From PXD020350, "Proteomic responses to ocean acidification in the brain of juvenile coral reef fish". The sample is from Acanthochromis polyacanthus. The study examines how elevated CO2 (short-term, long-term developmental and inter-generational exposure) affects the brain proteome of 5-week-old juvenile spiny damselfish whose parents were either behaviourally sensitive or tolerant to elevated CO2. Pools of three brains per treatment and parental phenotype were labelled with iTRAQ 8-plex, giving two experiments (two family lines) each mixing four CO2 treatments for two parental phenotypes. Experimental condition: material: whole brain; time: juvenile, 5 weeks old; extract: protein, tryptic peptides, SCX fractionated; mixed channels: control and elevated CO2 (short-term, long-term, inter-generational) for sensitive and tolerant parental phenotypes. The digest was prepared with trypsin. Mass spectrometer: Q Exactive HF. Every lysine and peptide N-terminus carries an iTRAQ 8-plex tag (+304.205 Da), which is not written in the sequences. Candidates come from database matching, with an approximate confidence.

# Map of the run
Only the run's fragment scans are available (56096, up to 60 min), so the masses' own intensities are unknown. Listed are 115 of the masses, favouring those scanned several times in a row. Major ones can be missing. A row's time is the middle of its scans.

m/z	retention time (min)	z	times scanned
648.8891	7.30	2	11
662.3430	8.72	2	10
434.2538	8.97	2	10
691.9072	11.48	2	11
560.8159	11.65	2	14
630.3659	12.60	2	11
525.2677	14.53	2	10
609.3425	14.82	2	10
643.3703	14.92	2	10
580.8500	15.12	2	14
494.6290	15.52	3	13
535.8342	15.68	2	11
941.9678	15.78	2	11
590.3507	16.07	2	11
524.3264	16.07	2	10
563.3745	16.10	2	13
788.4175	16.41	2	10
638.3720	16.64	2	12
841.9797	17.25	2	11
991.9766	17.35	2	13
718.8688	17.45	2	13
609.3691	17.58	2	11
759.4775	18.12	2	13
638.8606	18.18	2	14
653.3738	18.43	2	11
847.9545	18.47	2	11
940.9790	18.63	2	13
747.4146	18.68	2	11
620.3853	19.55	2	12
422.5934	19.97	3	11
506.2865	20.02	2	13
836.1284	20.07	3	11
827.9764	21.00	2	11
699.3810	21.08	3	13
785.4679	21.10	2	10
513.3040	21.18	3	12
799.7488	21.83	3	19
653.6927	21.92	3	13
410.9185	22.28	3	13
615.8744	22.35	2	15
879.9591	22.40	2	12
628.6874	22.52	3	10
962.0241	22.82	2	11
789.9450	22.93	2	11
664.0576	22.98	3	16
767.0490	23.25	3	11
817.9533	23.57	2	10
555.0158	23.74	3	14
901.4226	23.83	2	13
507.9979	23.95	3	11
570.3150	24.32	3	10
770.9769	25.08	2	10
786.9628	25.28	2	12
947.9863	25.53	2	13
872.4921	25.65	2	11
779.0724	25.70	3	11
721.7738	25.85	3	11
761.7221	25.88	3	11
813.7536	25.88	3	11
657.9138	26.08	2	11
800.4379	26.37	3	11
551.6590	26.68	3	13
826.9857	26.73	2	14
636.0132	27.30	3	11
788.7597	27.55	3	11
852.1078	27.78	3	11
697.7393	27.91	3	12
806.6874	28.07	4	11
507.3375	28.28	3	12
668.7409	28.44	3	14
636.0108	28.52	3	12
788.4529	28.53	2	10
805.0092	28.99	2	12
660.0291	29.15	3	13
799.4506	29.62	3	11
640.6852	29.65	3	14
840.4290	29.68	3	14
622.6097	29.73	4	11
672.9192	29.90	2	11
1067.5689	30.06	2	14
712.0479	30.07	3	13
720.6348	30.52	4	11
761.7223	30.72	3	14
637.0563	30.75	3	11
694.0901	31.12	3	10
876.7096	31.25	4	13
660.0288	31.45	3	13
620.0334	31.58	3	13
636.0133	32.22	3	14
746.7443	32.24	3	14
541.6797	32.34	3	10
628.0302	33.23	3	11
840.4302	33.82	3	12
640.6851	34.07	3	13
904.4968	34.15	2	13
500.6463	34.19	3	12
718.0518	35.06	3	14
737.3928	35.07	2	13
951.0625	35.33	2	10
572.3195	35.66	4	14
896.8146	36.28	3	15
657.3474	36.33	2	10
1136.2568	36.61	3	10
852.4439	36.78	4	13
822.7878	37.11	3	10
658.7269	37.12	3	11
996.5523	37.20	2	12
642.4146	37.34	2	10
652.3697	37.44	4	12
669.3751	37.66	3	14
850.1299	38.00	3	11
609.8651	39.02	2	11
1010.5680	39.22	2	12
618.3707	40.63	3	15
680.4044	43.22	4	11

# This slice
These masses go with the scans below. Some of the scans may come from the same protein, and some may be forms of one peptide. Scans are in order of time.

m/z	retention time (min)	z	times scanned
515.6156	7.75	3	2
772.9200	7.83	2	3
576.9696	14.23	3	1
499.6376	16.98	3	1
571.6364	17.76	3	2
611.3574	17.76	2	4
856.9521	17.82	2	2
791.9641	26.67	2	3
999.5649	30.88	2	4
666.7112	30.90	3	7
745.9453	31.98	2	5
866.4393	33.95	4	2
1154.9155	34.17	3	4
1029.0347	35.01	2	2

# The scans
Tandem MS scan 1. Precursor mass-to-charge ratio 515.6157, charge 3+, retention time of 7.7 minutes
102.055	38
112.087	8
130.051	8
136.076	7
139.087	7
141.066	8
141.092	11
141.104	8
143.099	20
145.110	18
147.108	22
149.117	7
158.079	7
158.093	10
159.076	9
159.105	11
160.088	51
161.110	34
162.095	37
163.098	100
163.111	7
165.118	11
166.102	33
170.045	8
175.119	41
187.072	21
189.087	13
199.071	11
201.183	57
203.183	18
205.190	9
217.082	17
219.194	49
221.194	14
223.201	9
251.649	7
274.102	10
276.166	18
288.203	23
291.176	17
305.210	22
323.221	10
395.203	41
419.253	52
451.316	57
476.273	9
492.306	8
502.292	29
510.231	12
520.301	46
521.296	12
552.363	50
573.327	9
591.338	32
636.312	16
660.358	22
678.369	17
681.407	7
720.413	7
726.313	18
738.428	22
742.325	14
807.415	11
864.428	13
Ions assigned: y1 at 451.316, y2 at 552.363, y3 at 681.407, y4 at 738.428, b1 at 419.253, b2 at 520.301, b3 at 591.338, b4 at 678.369, b5 at 807.415, b6 at 864.428, y4-H2O at 720.413, b2-H2O at 502.292, b3-H2O at 573.327, b4-H2O at 660.358, a2 at 492.306, int SEG at 274.102, immonium E at 102.055, intact tag at 305.210
Best candidate: NTASEGETK (0.99)

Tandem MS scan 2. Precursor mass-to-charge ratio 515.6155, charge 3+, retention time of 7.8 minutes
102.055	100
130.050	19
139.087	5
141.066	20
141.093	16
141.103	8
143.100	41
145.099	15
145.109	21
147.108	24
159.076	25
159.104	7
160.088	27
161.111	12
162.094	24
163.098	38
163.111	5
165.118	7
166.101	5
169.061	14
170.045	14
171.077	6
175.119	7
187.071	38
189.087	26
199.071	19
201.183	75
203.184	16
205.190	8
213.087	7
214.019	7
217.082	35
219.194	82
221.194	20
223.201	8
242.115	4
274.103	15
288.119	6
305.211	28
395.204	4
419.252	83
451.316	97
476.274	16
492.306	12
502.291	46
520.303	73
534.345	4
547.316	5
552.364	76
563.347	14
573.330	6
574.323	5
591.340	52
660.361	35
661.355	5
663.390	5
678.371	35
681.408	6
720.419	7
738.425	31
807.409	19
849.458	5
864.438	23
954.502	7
Same precursor as scan 1 and at about the same time. Recurring here: that scan's b3, b4, b5, b6, y1, y2, y3 and y4.
Ions assigned: y1 at 451.316, y2 at 552.364, y3 at 681.408, y4 at 738.425, y6 at 954.502, b1 at 419.252, b2 at 520.303, b3 at 591.340, b4 at 678.371, b5 at 807.409, b6 at 864.438, y3-H2O at 663.390, y4-H2O at 720.419, y5-H2O at 849.458, b2-H2O at 502.291, b3-H2O at 573.330, b4-H2O at 660.361, a2 at 492.306, a3 at 563.347, int AS-H2O at 141.066, int AS at 159.076, int EG-H2O at 169.061, int EG at 187.071, int SE-CO at 189.087, int SE-H2O at 199.071, int SE at 217.082, int SEG at 274.103, int ASE at 288.119, immonium E at 102.055, intact tag at 305.211
Best candidate: NTASEGETK (0.99)

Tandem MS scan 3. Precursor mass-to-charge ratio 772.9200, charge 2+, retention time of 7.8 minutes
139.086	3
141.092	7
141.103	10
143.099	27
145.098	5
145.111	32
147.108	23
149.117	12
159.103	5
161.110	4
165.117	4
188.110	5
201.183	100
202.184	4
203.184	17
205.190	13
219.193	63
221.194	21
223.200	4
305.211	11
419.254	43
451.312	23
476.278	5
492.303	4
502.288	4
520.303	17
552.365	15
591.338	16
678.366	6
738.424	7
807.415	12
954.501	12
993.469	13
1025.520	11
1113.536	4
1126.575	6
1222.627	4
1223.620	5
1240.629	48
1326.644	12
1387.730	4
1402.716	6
The same neutral mass as scan 1, at another charge and at about the same time. Recurring here: that scan's b1, b2, b3, b4, b5, y1, y2 and y4.
Ions assigned: y1 at 451.312, y2 at 552.365, y4 at 738.424, y6 at 954.501, y8 at 1126.575, b1 at 419.254, b2 at 520.303, b3 at 591.338, b4 at 678.366, b5 at 807.415, b7 at 993.469, b2-H2O at 502.288, a2 at 492.303, intact tag at 305.211
Best candidate: NTASEGETK (0.99)

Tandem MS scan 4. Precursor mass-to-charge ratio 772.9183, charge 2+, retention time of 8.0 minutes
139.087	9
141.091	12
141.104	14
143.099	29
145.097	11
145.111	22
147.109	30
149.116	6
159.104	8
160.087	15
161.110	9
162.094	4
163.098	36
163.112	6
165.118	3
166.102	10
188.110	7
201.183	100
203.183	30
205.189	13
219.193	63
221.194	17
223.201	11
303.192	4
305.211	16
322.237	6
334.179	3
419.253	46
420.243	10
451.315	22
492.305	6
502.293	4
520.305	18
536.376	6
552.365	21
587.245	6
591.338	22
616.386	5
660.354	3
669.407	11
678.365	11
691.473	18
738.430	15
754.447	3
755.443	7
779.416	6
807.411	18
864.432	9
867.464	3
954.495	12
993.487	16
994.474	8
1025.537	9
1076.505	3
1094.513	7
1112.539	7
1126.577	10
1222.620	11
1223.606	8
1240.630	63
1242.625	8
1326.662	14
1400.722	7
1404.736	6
The same neutral mass as scan 2, at another charge and at about the same time. The peaks in common include scan 2's b3, b4, b5, b6, y1, y2, y4 and y6.
Ions assigned: y1 at 451.315, y2 at 552.365, y4 at 738.430, y5 at 867.464, y6 at 954.495, y7 at 1025.537, y8 at 1126.577, b1 at 419.253, b2 at 520.305, b3 at 591.338, b4 at 678.365, b5 at 807.411, b6 at 864.432, b7 at 993.487, b8 at 1094.513, b2-H2O at 502.293, b4-H2O at 660.354, b8-H2O at 1076.505, a2 at 492.305, a5 at 779.416, intact tag at 305.211
Best candidate: NTASEGETK (0.99)

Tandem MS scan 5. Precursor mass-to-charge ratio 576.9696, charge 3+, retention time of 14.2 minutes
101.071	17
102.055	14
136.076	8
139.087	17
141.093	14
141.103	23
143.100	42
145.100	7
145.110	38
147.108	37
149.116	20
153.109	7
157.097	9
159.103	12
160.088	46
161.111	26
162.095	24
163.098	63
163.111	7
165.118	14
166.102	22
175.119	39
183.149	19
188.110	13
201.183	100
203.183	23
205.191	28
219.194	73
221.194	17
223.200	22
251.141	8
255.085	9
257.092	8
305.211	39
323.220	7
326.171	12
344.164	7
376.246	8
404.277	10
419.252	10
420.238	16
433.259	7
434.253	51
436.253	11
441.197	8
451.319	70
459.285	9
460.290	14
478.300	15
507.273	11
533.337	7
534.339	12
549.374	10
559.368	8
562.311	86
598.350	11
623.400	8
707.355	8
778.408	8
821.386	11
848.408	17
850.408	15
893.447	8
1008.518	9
Ions assigned: y1 at 451.319, y2 at 598.350, b1 at 434.253, b2 at 562.311, y5-CH4SO at 893.447, immonium Q at 101.071, immonium E at 102.055, intact tag at 305.211
Best candidate: EQPLDDEM[Oxidation]K (0.99)

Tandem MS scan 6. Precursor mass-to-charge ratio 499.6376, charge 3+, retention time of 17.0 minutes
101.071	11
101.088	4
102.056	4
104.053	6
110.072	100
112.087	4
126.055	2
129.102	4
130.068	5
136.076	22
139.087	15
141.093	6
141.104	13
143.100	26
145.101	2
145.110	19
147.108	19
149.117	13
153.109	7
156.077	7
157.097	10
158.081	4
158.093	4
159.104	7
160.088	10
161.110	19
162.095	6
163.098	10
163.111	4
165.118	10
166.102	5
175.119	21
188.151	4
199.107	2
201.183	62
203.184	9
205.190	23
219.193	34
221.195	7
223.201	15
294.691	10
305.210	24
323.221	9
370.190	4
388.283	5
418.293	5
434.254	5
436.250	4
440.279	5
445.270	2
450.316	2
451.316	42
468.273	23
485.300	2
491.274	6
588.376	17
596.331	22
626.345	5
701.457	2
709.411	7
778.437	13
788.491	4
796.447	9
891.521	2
Ions assigned: y1 at 451.316, y2 at 588.376, y2++ at 294.691, y3 at 701.457, y4 at 788.491, b1 at 468.273, b2 at 596.331, b3 at 709.411, b4 at 796.447, b4-H2O at 778.437, b5-H2O at 891.521, a1 at 440.279, immonium Q at 101.071, immonium H at 110.072, immonium Y at 136.076, intact tag at 305.210
Best candidate: YQLSIHK (0.99)

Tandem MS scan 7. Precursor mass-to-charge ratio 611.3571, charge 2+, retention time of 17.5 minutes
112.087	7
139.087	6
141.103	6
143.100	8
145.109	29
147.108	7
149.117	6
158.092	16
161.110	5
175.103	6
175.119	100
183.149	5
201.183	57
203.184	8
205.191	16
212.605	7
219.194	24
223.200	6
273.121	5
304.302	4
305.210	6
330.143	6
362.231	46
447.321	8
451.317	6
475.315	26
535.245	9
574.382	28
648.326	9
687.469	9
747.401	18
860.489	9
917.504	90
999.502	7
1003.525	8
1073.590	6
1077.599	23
Ions assigned: y1 at 175.119, y5 at 535.245, y6 at 648.326, y7 at 747.401, y8 at 860.489, b1 at 362.231, b2 at 475.315, b3 at 574.382, b4 at 687.469, y1-NH3 at 158.092, y2-NH3 at 273.121, y3-NH3 at 330.143, a2 at 447.321, immonium R-NH3 at 112.087, intact tag at 305.210
Best candidate: GIVISTGDR (0.99)

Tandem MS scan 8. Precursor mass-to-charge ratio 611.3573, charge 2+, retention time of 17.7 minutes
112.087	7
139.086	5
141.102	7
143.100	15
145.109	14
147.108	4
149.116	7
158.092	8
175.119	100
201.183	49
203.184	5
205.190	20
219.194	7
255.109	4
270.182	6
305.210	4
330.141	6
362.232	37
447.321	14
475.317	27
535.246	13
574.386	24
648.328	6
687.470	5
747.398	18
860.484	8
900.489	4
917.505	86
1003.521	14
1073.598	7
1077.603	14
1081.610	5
Same precursor as scan 7 and at about the same time. The peaks in common include scan 7's b2, b3, b4, y1, y5, y6, y7 and y8.
Ions assigned: y1 at 175.119, y5 at 535.246, y6 at 648.328, y7 at 747.398, y8 at 860.484, b1 at 362.232, b2 at 475.317, b3 at 574.386, b4 at 687.470, y1-NH3 at 158.092, y3-NH3 at 330.141, a2 at 447.321, immonium R-NH3 at 112.087, intact tag at 305.210
Best candidate: GIVISTGDR (0.99)

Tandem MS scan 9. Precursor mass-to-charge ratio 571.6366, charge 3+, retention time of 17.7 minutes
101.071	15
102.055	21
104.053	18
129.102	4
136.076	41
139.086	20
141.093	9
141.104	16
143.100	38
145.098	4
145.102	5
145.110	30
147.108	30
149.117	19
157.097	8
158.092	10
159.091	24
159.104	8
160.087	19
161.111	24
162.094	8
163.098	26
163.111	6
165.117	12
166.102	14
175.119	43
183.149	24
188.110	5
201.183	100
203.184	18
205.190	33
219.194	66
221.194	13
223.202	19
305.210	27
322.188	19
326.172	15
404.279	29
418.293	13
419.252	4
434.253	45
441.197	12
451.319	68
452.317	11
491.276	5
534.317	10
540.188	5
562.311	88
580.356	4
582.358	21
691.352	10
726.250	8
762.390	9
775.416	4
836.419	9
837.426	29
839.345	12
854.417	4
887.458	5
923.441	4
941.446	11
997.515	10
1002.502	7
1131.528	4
Against scan 5, this peptide measures about 16.00 Da lighter. The peaks in common include scan 5's b1, b2 and y1. Moved by the same mass: scan 5's y2 to 582.358.
Ions assigned: y1 at 451.319, y2 at 582.358, y5 at 941.446, b1 at 434.253, b2 at 562.311, b6 at 1002.502, b7 at 1131.528, y5-H2O at 923.441, a2 at 534.317, int PLD at 326.172, int PLDD at 441.197, immonium Q at 101.071, immonium E at 102.055, immonium M at 104.053, intact tag at 305.210
Best candidate: EQPLDDEMK (0.99)

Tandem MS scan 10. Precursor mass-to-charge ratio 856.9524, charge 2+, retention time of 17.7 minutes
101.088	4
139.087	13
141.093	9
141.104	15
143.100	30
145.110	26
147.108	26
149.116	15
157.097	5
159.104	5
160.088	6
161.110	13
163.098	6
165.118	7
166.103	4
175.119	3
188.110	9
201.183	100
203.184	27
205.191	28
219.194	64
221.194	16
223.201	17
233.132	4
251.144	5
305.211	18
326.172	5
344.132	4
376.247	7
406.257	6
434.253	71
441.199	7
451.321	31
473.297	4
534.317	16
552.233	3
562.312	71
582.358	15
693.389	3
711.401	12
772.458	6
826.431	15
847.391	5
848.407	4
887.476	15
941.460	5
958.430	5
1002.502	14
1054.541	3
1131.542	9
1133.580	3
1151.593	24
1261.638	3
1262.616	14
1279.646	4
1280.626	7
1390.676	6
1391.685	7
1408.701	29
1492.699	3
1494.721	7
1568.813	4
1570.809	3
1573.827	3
Same neutral mass as scan 9, in a different charge state and at about the same time. The peaks in common include scan 9's b1, b2, b6, b7, y1, y2 and y5.
Ions assigned: y1 at 451.321, y2 at 582.358, y3 at 711.401, y4 at 826.431, y5 at 941.460, y6 at 1054.541, y7 at 1151.593, y8 at 1279.646, b1 at 434.253, b2 at 562.312, b4 at 772.458, b5 at 887.476, b6 at 1002.502, b7 at 1131.542, y3-H2O at 693.389, y7-H2O at 1133.580, y8-H2O at 1261.638, y8-NH3 at 1262.616, a1 at 406.257, a2 at 534.317, int PLD at 326.172, int PLDD at 441.199, intact tag at 305.211
Best candidate: EQPLDDEMK (0.99)

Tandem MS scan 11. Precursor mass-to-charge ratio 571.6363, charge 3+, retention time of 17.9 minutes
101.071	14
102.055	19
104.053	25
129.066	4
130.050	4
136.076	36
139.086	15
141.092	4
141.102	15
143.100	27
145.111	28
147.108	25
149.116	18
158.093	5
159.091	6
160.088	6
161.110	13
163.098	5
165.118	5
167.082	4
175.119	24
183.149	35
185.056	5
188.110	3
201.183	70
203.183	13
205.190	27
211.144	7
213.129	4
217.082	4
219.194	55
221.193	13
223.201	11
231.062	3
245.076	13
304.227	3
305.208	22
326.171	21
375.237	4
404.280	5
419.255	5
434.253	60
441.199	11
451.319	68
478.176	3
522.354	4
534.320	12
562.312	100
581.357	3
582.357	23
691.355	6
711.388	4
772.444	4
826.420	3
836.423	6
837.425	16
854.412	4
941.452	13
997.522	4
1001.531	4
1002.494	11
Same precursor as scan 9 and at about the same time. The peaks in common include that scan's b1, b2, b6, y1, y2 and y5.
Ions assigned: y1 at 451.319, y2 at 582.357, y3 at 711.388, y4 at 826.420, y5 at 941.452, b1 at 434.253, b2 at 562.312, b4 at 772.444, b6 at 1002.494, a2 at 534.320, int PLD at 326.171, int PLDD at 441.199, immonium Q at 101.071, immonium E at 102.055, immonium M at 104.053, intact tag at 305.208
Best candidate: EQPLDDEMK (0.99)

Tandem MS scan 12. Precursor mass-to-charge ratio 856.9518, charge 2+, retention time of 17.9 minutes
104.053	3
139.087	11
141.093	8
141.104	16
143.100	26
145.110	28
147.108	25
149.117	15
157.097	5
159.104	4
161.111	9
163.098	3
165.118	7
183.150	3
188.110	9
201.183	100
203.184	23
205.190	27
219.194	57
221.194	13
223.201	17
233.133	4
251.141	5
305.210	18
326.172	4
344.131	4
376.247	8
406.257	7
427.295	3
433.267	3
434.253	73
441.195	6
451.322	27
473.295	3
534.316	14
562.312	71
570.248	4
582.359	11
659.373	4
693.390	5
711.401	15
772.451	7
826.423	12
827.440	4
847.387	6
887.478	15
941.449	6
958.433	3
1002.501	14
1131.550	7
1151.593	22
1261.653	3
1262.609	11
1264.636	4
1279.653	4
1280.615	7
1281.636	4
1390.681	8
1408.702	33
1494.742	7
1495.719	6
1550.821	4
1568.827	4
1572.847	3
The same neutral mass as scan 9, at another charge and at about the same time. The peaks in common include that scan's b1, b2, b6, b7, y1, y2 and y5.
Ions assigned: y1 at 451.322, y2 at 582.359, y3 at 711.401, y4 at 826.423, y5 at 941.449, y7 at 1151.593, y8 at 1279.653, b1 at 434.253, b2 at 562.312, b3 at 659.373, b4 at 772.451, b5 at 887.478, b6 at 1002.501, b7 at 1131.550, b8 at 1262.609, y3-H2O at 693.390, y8-H2O at 1261.653, a1 at 406.257, a2 at 534.316, int PLD at 326.172, int PLDD at 441.195, immonium M at 104.053, intact tag at 305.210
Best candidate: EQPLDDEMK (0.99)

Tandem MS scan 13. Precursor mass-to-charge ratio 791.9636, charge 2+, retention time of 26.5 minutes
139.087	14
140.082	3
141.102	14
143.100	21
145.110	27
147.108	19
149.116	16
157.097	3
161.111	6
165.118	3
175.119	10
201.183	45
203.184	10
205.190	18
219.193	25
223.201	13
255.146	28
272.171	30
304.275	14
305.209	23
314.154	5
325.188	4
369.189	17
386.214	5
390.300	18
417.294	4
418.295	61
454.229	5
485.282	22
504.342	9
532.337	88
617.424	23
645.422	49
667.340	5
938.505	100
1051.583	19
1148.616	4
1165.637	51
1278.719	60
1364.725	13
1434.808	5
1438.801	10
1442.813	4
Ions assigned: y1 at 175.119, y2 at 272.171, y3 at 386.214, y4 at 485.282, y8 at 938.505, y9 at 1051.583, y10 at 1165.637, b1 at 418.295, b2 at 532.337, b3 at 645.422, y2-NH3 at 255.146, y3-NH3 at 369.189, y10-NH3 at 1148.616, a1 at 390.300, a2 at 504.342, a3 at 617.424, int NIP at 325.188, int PINE at 454.229, int PINEVN at 667.340, intact tag at 305.209
Best candidate: LNIPINEVNPR (0.99)

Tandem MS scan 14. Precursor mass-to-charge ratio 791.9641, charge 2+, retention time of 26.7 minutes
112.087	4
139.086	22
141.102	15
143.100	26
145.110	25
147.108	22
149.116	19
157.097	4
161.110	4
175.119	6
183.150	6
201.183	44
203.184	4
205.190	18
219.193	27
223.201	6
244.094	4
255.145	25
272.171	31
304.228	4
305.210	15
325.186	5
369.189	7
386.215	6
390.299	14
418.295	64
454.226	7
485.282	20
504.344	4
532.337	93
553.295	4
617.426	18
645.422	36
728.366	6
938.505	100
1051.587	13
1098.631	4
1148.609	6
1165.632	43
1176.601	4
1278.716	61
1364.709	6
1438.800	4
Same precursor as scan 13 and at about the same time. Recurring here: scan 13's b3, y1, y2, y3, y4, y8, y9 and y10.
Ions assigned: y1 at 175.119, y2 at 272.171, y3 at 386.215, y4 at 485.282, y6 at 728.366, y8 at 938.505, y9 at 1051.587, y10 at 1165.632, b1 at 418.295, b2 at 532.337, b3 at 645.422, b7 at 1098.631, y2-NH3 at 255.145, y3-NH3 at 369.189, y10-NH3 at 1148.609, a1 at 390.299, a2 at 504.344, a3 at 617.426, int NE at 244.094, int NIP at 325.186, int PINE at 454.226, int PINEV at 553.295, immonium R-NH3 at 112.087, intact tag at 305.210
Best candidate: LNIPINEVNPR (0.99)

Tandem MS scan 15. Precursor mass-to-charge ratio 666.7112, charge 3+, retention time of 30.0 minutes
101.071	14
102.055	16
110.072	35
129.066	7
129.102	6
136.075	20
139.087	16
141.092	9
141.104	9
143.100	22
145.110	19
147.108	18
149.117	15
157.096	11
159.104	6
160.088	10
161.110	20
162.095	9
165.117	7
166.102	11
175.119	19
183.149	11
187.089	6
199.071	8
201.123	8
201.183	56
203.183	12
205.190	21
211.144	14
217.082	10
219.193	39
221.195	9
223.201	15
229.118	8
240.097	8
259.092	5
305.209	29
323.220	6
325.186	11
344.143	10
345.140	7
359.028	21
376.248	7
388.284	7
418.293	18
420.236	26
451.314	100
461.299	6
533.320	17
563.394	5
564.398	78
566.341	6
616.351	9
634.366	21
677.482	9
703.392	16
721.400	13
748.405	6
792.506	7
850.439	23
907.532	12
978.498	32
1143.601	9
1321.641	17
Ions assigned: y1 at 451.314, y2 at 564.398, y3 at 677.482, y4 at 792.506, y5 at 907.532, b1 at 420.236, b2 at 533.320, b3 at 634.366, b4 at 721.400, b5 at 850.439, b6 at 978.498, b9 at 1321.641, b3-H2O at 616.351, b4-H2O at 703.392, int LDD at 344.143, int SEQ at 345.140, immonium Q at 101.071, immonium E at 102.055, intact tag at 305.209
Best candidate: DLTSEQLDDILK (0.99)

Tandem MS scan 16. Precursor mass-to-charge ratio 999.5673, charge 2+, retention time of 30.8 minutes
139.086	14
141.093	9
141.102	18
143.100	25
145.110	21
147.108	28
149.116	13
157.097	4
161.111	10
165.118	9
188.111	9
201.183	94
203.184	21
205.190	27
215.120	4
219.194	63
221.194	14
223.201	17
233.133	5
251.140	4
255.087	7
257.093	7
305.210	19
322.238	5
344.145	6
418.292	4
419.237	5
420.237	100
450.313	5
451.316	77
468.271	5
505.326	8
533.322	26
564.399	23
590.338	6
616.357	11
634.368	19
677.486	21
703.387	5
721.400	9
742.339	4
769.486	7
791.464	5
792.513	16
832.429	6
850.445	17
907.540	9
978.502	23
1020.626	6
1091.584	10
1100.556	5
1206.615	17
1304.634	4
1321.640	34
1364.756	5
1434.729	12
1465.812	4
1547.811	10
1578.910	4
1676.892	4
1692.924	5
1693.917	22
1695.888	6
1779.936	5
The same neutral mass as scan 15, in a different charge state. Recurring here: that scan's b5, b6, b9, y1, y2, y3, y4 and y5.
Ions assigned: y1 at 451.316, y2 at 564.399, y3 at 677.486, y4 at 792.513, y5 at 907.540, y6 at 1020.626, y9 at 1364.756, y10 at 1465.812, y11 at 1578.910, b1 at 420.237, b2 at 533.322, b3 at 634.368, b4 at 721.400, b5 at 850.445, b6 at 978.502, b7 at 1091.584, b8 at 1206.615, b9 at 1321.640, b10 at 1434.729, b11 at 1547.811, b3-H2O at 616.357, b4-H2O at 703.387, b5-H2O at 832.429, b9-NH3 at 1304.634, a2 at 505.326, int LDD at 344.145, intact tag at 305.210
Best candidate: DLTSEQLDDILK (0.99)

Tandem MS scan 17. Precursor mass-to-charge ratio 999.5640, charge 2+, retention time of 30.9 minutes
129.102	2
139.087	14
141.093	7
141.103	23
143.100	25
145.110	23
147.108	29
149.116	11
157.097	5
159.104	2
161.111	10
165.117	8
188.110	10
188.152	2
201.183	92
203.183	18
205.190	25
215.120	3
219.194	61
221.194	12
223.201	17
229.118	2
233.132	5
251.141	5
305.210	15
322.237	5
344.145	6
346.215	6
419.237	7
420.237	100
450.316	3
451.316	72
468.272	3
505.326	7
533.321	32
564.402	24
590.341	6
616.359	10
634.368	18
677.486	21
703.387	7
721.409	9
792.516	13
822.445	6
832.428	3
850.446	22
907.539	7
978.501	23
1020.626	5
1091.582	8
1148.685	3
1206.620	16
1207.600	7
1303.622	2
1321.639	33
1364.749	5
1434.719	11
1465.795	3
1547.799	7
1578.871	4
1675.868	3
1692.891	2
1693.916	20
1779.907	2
Same neutral mass as scan 15, at another charge. Recurring here: scan 15's b5, b6, b9, y1, y2, y3, y4 and y5.
Ions assigned: y1 at 451.316, y2 at 564.402, y3 at 677.486, y4 at 792.516, y5 at 907.539, y6 at 1020.626, y7 at 1148.685, y9 at 1364.749, y10 at 1465.795, y11 at 1578.871, b1 at 420.237, b2 at 533.321, b3 at 634.368, b4 at 721.409, b5 at 850.446, b6 at 978.501, b7 at 1091.582, b8 at 1206.620, b9 at 1321.639, b10 at 1434.719, b11 at 1547.799, b3-H2O at 616.359, b4-H2O at 703.387, b5-H2O at 832.428, b9-H2O at 1303.622, a2 at 505.326, a5 at 822.445, int LD at 229.118, int LDD at 344.145, intact tag at 305.210
Best candidate: DLTSEQLDDILK (0.99)

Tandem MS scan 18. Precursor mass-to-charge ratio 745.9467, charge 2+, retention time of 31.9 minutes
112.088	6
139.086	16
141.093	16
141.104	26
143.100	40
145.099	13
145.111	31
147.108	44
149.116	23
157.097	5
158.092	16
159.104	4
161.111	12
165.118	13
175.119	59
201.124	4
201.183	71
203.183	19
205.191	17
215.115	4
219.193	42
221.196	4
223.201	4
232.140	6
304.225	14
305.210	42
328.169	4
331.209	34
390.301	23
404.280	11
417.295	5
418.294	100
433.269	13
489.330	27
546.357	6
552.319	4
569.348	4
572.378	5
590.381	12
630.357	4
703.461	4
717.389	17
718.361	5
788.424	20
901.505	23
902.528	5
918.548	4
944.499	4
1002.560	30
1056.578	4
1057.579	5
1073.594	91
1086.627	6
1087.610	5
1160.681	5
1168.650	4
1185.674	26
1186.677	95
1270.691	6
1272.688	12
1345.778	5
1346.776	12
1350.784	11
Ions assigned: y1 at 175.119, y2 at 232.140, y3 at 331.209, y6 at 630.357, y7 at 717.389, y8 at 788.424, y9 at 901.505, y10 at 1002.560, y11 at 1073.594, b1 at 418.294, b2 at 489.330, b3 at 590.381, b4 at 703.461, b7 at 918.548, b9 at 1160.681, y1-NH3 at 158.092, y2-NH3 at 215.115, y11-NH3 at 1056.578, b3-H2O at 572.378, a1 at 390.301, int VG at 157.097, immonium R-NH3 at 112.088, intact tag at 305.210, y11-NH3 iso1 at 1057.579
Best candidate: IATLASGLEVGR (0.99)

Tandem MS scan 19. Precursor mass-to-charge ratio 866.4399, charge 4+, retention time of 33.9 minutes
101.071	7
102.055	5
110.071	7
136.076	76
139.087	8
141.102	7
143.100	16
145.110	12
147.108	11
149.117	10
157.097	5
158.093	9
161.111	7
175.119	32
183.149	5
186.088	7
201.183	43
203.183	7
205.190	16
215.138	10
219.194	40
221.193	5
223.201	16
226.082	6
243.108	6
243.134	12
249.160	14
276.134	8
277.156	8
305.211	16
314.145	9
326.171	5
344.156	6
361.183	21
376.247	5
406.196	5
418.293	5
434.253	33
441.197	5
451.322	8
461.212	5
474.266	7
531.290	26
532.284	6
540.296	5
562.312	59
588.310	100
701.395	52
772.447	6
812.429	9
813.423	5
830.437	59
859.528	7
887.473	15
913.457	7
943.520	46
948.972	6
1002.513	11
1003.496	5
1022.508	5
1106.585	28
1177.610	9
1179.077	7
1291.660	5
Relative to scan 10, this peptide measures about 1749.84 Da heavier. The peaks in common include that scan's b1, b2, b4, b5 and b6.
Ions assigned: y1 at 175.119, y3 at 361.183, y4 at 474.266, y5 at 531.290, y6 at 588.310, y7 at 701.395, y8 at 830.437, y9 at 943.520, y10 at 1106.585, y11 at 1177.610, y12 at 1291.660, b1 at 434.253, b2 at 562.312, b4 at 772.447, b5 at 887.473, b6 at 1002.513, b10++ at 913.457, b11++ at 948.972, b12++ at 1022.508, b15++ at 1179.077, y1-NH3 at 158.093, y3-NH3 at 344.156, y8-H2O at 812.429, int NA at 186.088, int LE-CO at 215.138, int QN at 243.108, int LE at 243.134, int YL-CO at 249.160, int FQ at 276.134, int YL at 277.156, int QNA at 314.145, int PLD at 326.171, int YLE at 406.196, int PLDD at 441.197, int AFQN at 461.212, immonium Q at 101.071, immonium E at 102.055, immonium Y at 136.076, intact tag at 305.211
Best candidate: EQPLDDEM[Oxidation]KDAFQNAYLELGGLGER (0.99)

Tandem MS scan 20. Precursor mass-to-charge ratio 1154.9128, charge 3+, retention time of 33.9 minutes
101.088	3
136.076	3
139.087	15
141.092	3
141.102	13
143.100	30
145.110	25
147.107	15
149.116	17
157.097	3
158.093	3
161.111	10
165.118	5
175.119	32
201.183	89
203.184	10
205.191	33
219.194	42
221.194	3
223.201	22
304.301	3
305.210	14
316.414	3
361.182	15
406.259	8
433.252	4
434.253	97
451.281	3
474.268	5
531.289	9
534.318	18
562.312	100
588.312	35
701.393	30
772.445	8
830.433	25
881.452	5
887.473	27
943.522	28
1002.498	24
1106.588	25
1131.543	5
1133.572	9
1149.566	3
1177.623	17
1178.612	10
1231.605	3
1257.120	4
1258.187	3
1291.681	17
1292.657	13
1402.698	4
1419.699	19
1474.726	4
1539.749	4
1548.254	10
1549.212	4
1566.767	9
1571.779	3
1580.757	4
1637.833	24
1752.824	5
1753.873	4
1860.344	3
Same neutral mass as scan 19, in a different charge state and at about the same time. Shared peaks include that scan's y5, y6, y7, y8, y9, y10, y11 and y12.
Ions assigned: y1 at 175.119, y3 at 361.182, y4 at 474.268, y5 at 531.289, y6 at 588.312, y7 at 701.393, y8 at 830.433, y9 at 943.522, y10 at 1106.588, y11 at 1177.623, y12 at 1291.681, y13 at 1419.699, y14 at 1566.767, y15 at 1637.833, y16 at 1752.824, y22++ at 1402.698, b1 at 434.253, b2 at 562.312, b4 at 772.445, b5 at 887.473, b6 at 1002.498, b7 at 1131.543, y1-NH3 at 158.093, b23-NH3++ at 1571.779, a1 at 406.259, a2 at 534.318, immonium Y at 136.076, intact tag at 305.210
Best candidate: EQPLDDEM[Oxidation]KDAFQNAYLELGGLGER (0.99)

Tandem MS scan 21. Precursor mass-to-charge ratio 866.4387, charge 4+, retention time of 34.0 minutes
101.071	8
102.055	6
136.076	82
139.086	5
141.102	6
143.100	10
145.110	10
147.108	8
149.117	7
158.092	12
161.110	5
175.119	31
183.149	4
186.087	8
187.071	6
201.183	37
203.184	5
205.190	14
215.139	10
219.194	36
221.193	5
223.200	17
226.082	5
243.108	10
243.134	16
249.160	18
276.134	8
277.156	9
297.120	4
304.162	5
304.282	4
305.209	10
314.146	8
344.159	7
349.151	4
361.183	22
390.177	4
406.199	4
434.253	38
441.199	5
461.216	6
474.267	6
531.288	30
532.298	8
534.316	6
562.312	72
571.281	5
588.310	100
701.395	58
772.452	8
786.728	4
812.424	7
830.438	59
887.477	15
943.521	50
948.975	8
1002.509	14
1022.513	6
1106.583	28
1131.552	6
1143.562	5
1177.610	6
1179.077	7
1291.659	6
The same precursor as scan 19 and at about the same time. The peaks in common include scan 19's y5, y6, y7, y8, y9, y10, y11 and y12.
Ions assigned: y1 at 175.119, y2 at 304.162, y3 at 361.183, y4 at 474.267, y5 at 531.288, y6 at 588.310, y7 at 701.395, y8 at 830.438, y9 at 943.521, y10 at 1106.583, y11 at 1177.610, y12 at 1291.659, b1 at 434.253, b2 at 562.312, b4 at 772.452, b5 at 887.477, b6 at 1002.509, b7 at 1131.552, b11++ at 948.975, b12++ at 1022.513, b14++ at 1143.562, b15++ at 1179.077, y1-NH3 at 158.092, y3-NH3 at 344.159, y6-NH3 at 571.281, y8-H2O at 812.424, a2 at 534.316, int NA at 186.087, int DA at 187.071, int LE-CO at 215.139, int QN at 243.108, int LE at 243.134, int YL-CO at 249.160, int FQ at 276.134, int YL at 277.156, int QNA at 314.146, int NAY at 349.151, int FQN at 390.177, int YLE at 406.199, int PLDD at 441.199, int AFQN at 461.216, immonium Q at 101.071, immonium E at 102.055, immonium Y at 136.076
Best candidate: EQPLDDEM[Oxidation]KDAFQNAYLELGGLGER (0.99)

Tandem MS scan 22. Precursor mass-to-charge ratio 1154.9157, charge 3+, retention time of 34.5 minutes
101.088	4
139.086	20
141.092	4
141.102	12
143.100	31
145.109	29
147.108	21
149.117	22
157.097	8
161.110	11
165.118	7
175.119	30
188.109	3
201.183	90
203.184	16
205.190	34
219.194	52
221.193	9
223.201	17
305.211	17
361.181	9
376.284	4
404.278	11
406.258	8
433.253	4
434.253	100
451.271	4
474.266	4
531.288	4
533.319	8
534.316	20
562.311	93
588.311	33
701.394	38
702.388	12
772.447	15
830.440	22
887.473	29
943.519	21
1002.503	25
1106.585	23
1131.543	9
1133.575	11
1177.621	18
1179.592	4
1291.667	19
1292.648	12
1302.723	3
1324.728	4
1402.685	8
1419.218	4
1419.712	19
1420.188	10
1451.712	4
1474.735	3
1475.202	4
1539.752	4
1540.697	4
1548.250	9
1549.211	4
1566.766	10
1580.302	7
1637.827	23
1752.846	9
The same neutral mass as scan 21, at another charge and at about the same time. Recurring here: that scan's y5, y6, y7, y8, y9, y10, y11 and y12.
Ions assigned: y1 at 175.119, y3 at 361.181, y4 at 474.266, y5 at 531.288, y6 at 588.311, y7 at 701.394, y8 at 830.440, y9 at 943.519, y10 at 1106.585, y11 at 1177.621, y12 at 1291.667, y13 at 1419.712, y14 at 1566.766, y15 at 1637.827, y16 at 1752.846, y22++ at 1402.685, b1 at 434.253, b2 at 562.311, b4 at 772.447, b5 at 887.473, b6 at 1002.503, b7 at 1131.543, b23++ at 1580.302, a1 at 406.258, a2 at 534.316, prec-CH4SO+++ at 1133.575, intact tag at 305.211
Best candidate: EQPLDDEM[Oxidation]KDAFQNAYLELGGLGER (0.99)

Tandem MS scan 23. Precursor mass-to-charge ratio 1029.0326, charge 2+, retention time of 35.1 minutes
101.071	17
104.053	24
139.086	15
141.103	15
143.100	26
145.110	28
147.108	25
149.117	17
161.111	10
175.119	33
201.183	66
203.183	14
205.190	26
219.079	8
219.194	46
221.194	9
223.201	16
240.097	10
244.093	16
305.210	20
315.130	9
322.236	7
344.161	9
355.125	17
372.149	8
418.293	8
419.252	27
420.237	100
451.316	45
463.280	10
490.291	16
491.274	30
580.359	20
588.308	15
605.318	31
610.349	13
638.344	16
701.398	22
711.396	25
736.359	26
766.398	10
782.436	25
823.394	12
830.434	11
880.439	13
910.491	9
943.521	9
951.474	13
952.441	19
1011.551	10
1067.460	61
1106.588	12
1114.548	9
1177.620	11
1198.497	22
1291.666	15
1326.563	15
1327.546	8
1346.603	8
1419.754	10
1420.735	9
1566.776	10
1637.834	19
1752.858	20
Compared with scan 20, the neutral mass is about 1405.67 Da lighter. Shared peaks include scan 20's y7, y8, y9, y10, y11, y12, y14 and y15.
Ions assigned: y1 at 175.119, y6 at 588.308, y7 at 701.398, y8 at 830.434, y9 at 943.521, y10 at 1106.588, y11 at 1177.620, y12 at 1291.666, y14 at 1566.776, y15 at 1637.834, b1 at 420.237, b2 at 491.274, b3 at 638.344, b4 at 766.398, b5 at 880.439, b6 at 951.474, b7 at 1114.548, y3-NH3 at 344.161, a2 at 463.280, a3 at 610.349, immonium Q at 101.071, intact tag at 305.210
Best candidate: DAFQNAYLELGGLGER (0.99)

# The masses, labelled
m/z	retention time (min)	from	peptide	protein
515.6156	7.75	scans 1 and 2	NTASEGETK	Sodium/potassium-transporting ATPase subunit alpha (A0A3Q1FJ71)
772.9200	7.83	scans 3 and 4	NTASEGETK	Sodium/potassium-transporting ATPase subunit alpha (A0A3Q1FJ71)
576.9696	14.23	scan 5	EQPLDDEM[Oxidation]K	Sodium/potassium-transporting ATPase subunit alpha (A0A3Q1FJ71)
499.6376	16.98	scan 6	YQLSIHK	Sodium/potassium-transporting ATPase subunit alpha (A0A3Q1FJ71)
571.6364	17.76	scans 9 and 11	EQPLDDEMK	Sodium/potassium-transporting ATPase subunit alpha (A0A3Q1FJ71)
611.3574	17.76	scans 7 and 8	GIVISTGDR	Sodium/potassium-transporting ATPase subunit alpha (A0A3Q1FJ71)
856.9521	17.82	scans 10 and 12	EQPLDDEMK	Sodium/potassium-transporting ATPase subunit alpha (A0A3Q1FJ71)
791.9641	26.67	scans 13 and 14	LNIPINEVNPR	Sodium/potassium-transporting ATPase subunit alpha (A0A3Q1FJ71)
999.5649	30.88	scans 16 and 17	DLTSEQLDDILK	Sodium/potassium-transporting ATPase subunit alpha (A0A3Q1FJ71)
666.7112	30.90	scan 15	DLTSEQLDDILK	Sodium/potassium-transporting ATPase subunit alpha (A0A3Q1FJ71)
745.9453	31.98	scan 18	IATLASGLEVGR	Sodium/potassium-transporting ATPase subunit alpha (A0A3Q1FJ71)
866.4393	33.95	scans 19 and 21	EQPLDDEM[Oxidation]KDAFQNAYLELGGLGER	Sodium/potassium-transporting ATPase subunit alpha (A0A3Q1FJ71)
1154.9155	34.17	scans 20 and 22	EQPLDDEM[Oxidation]KDAFQNAYLELGGLGER	Sodium/potassium-transporting ATPase subunit alpha (A0A3Q1FJ71)
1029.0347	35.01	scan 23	DAFQNAYLELGGLGER	Sodium/potassium-transporting ATPase subunit alpha (A0A3Q1FJ71)

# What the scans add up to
- Scans 1, 2, 3, 4, 5, 6, 7, 8, 9, 10, 11, 12, 13, 14, 15, 16, 17, 18, 19, 20, 21, 22 and 23: 9 peptides of Sodium/potassium-transporting ATPase subunit alpha (A0A3Q1FJ71). These scans cover residues 253-261, 267-278, 419-434, 459-483, 580-590 and 604-615 of its 990 residues.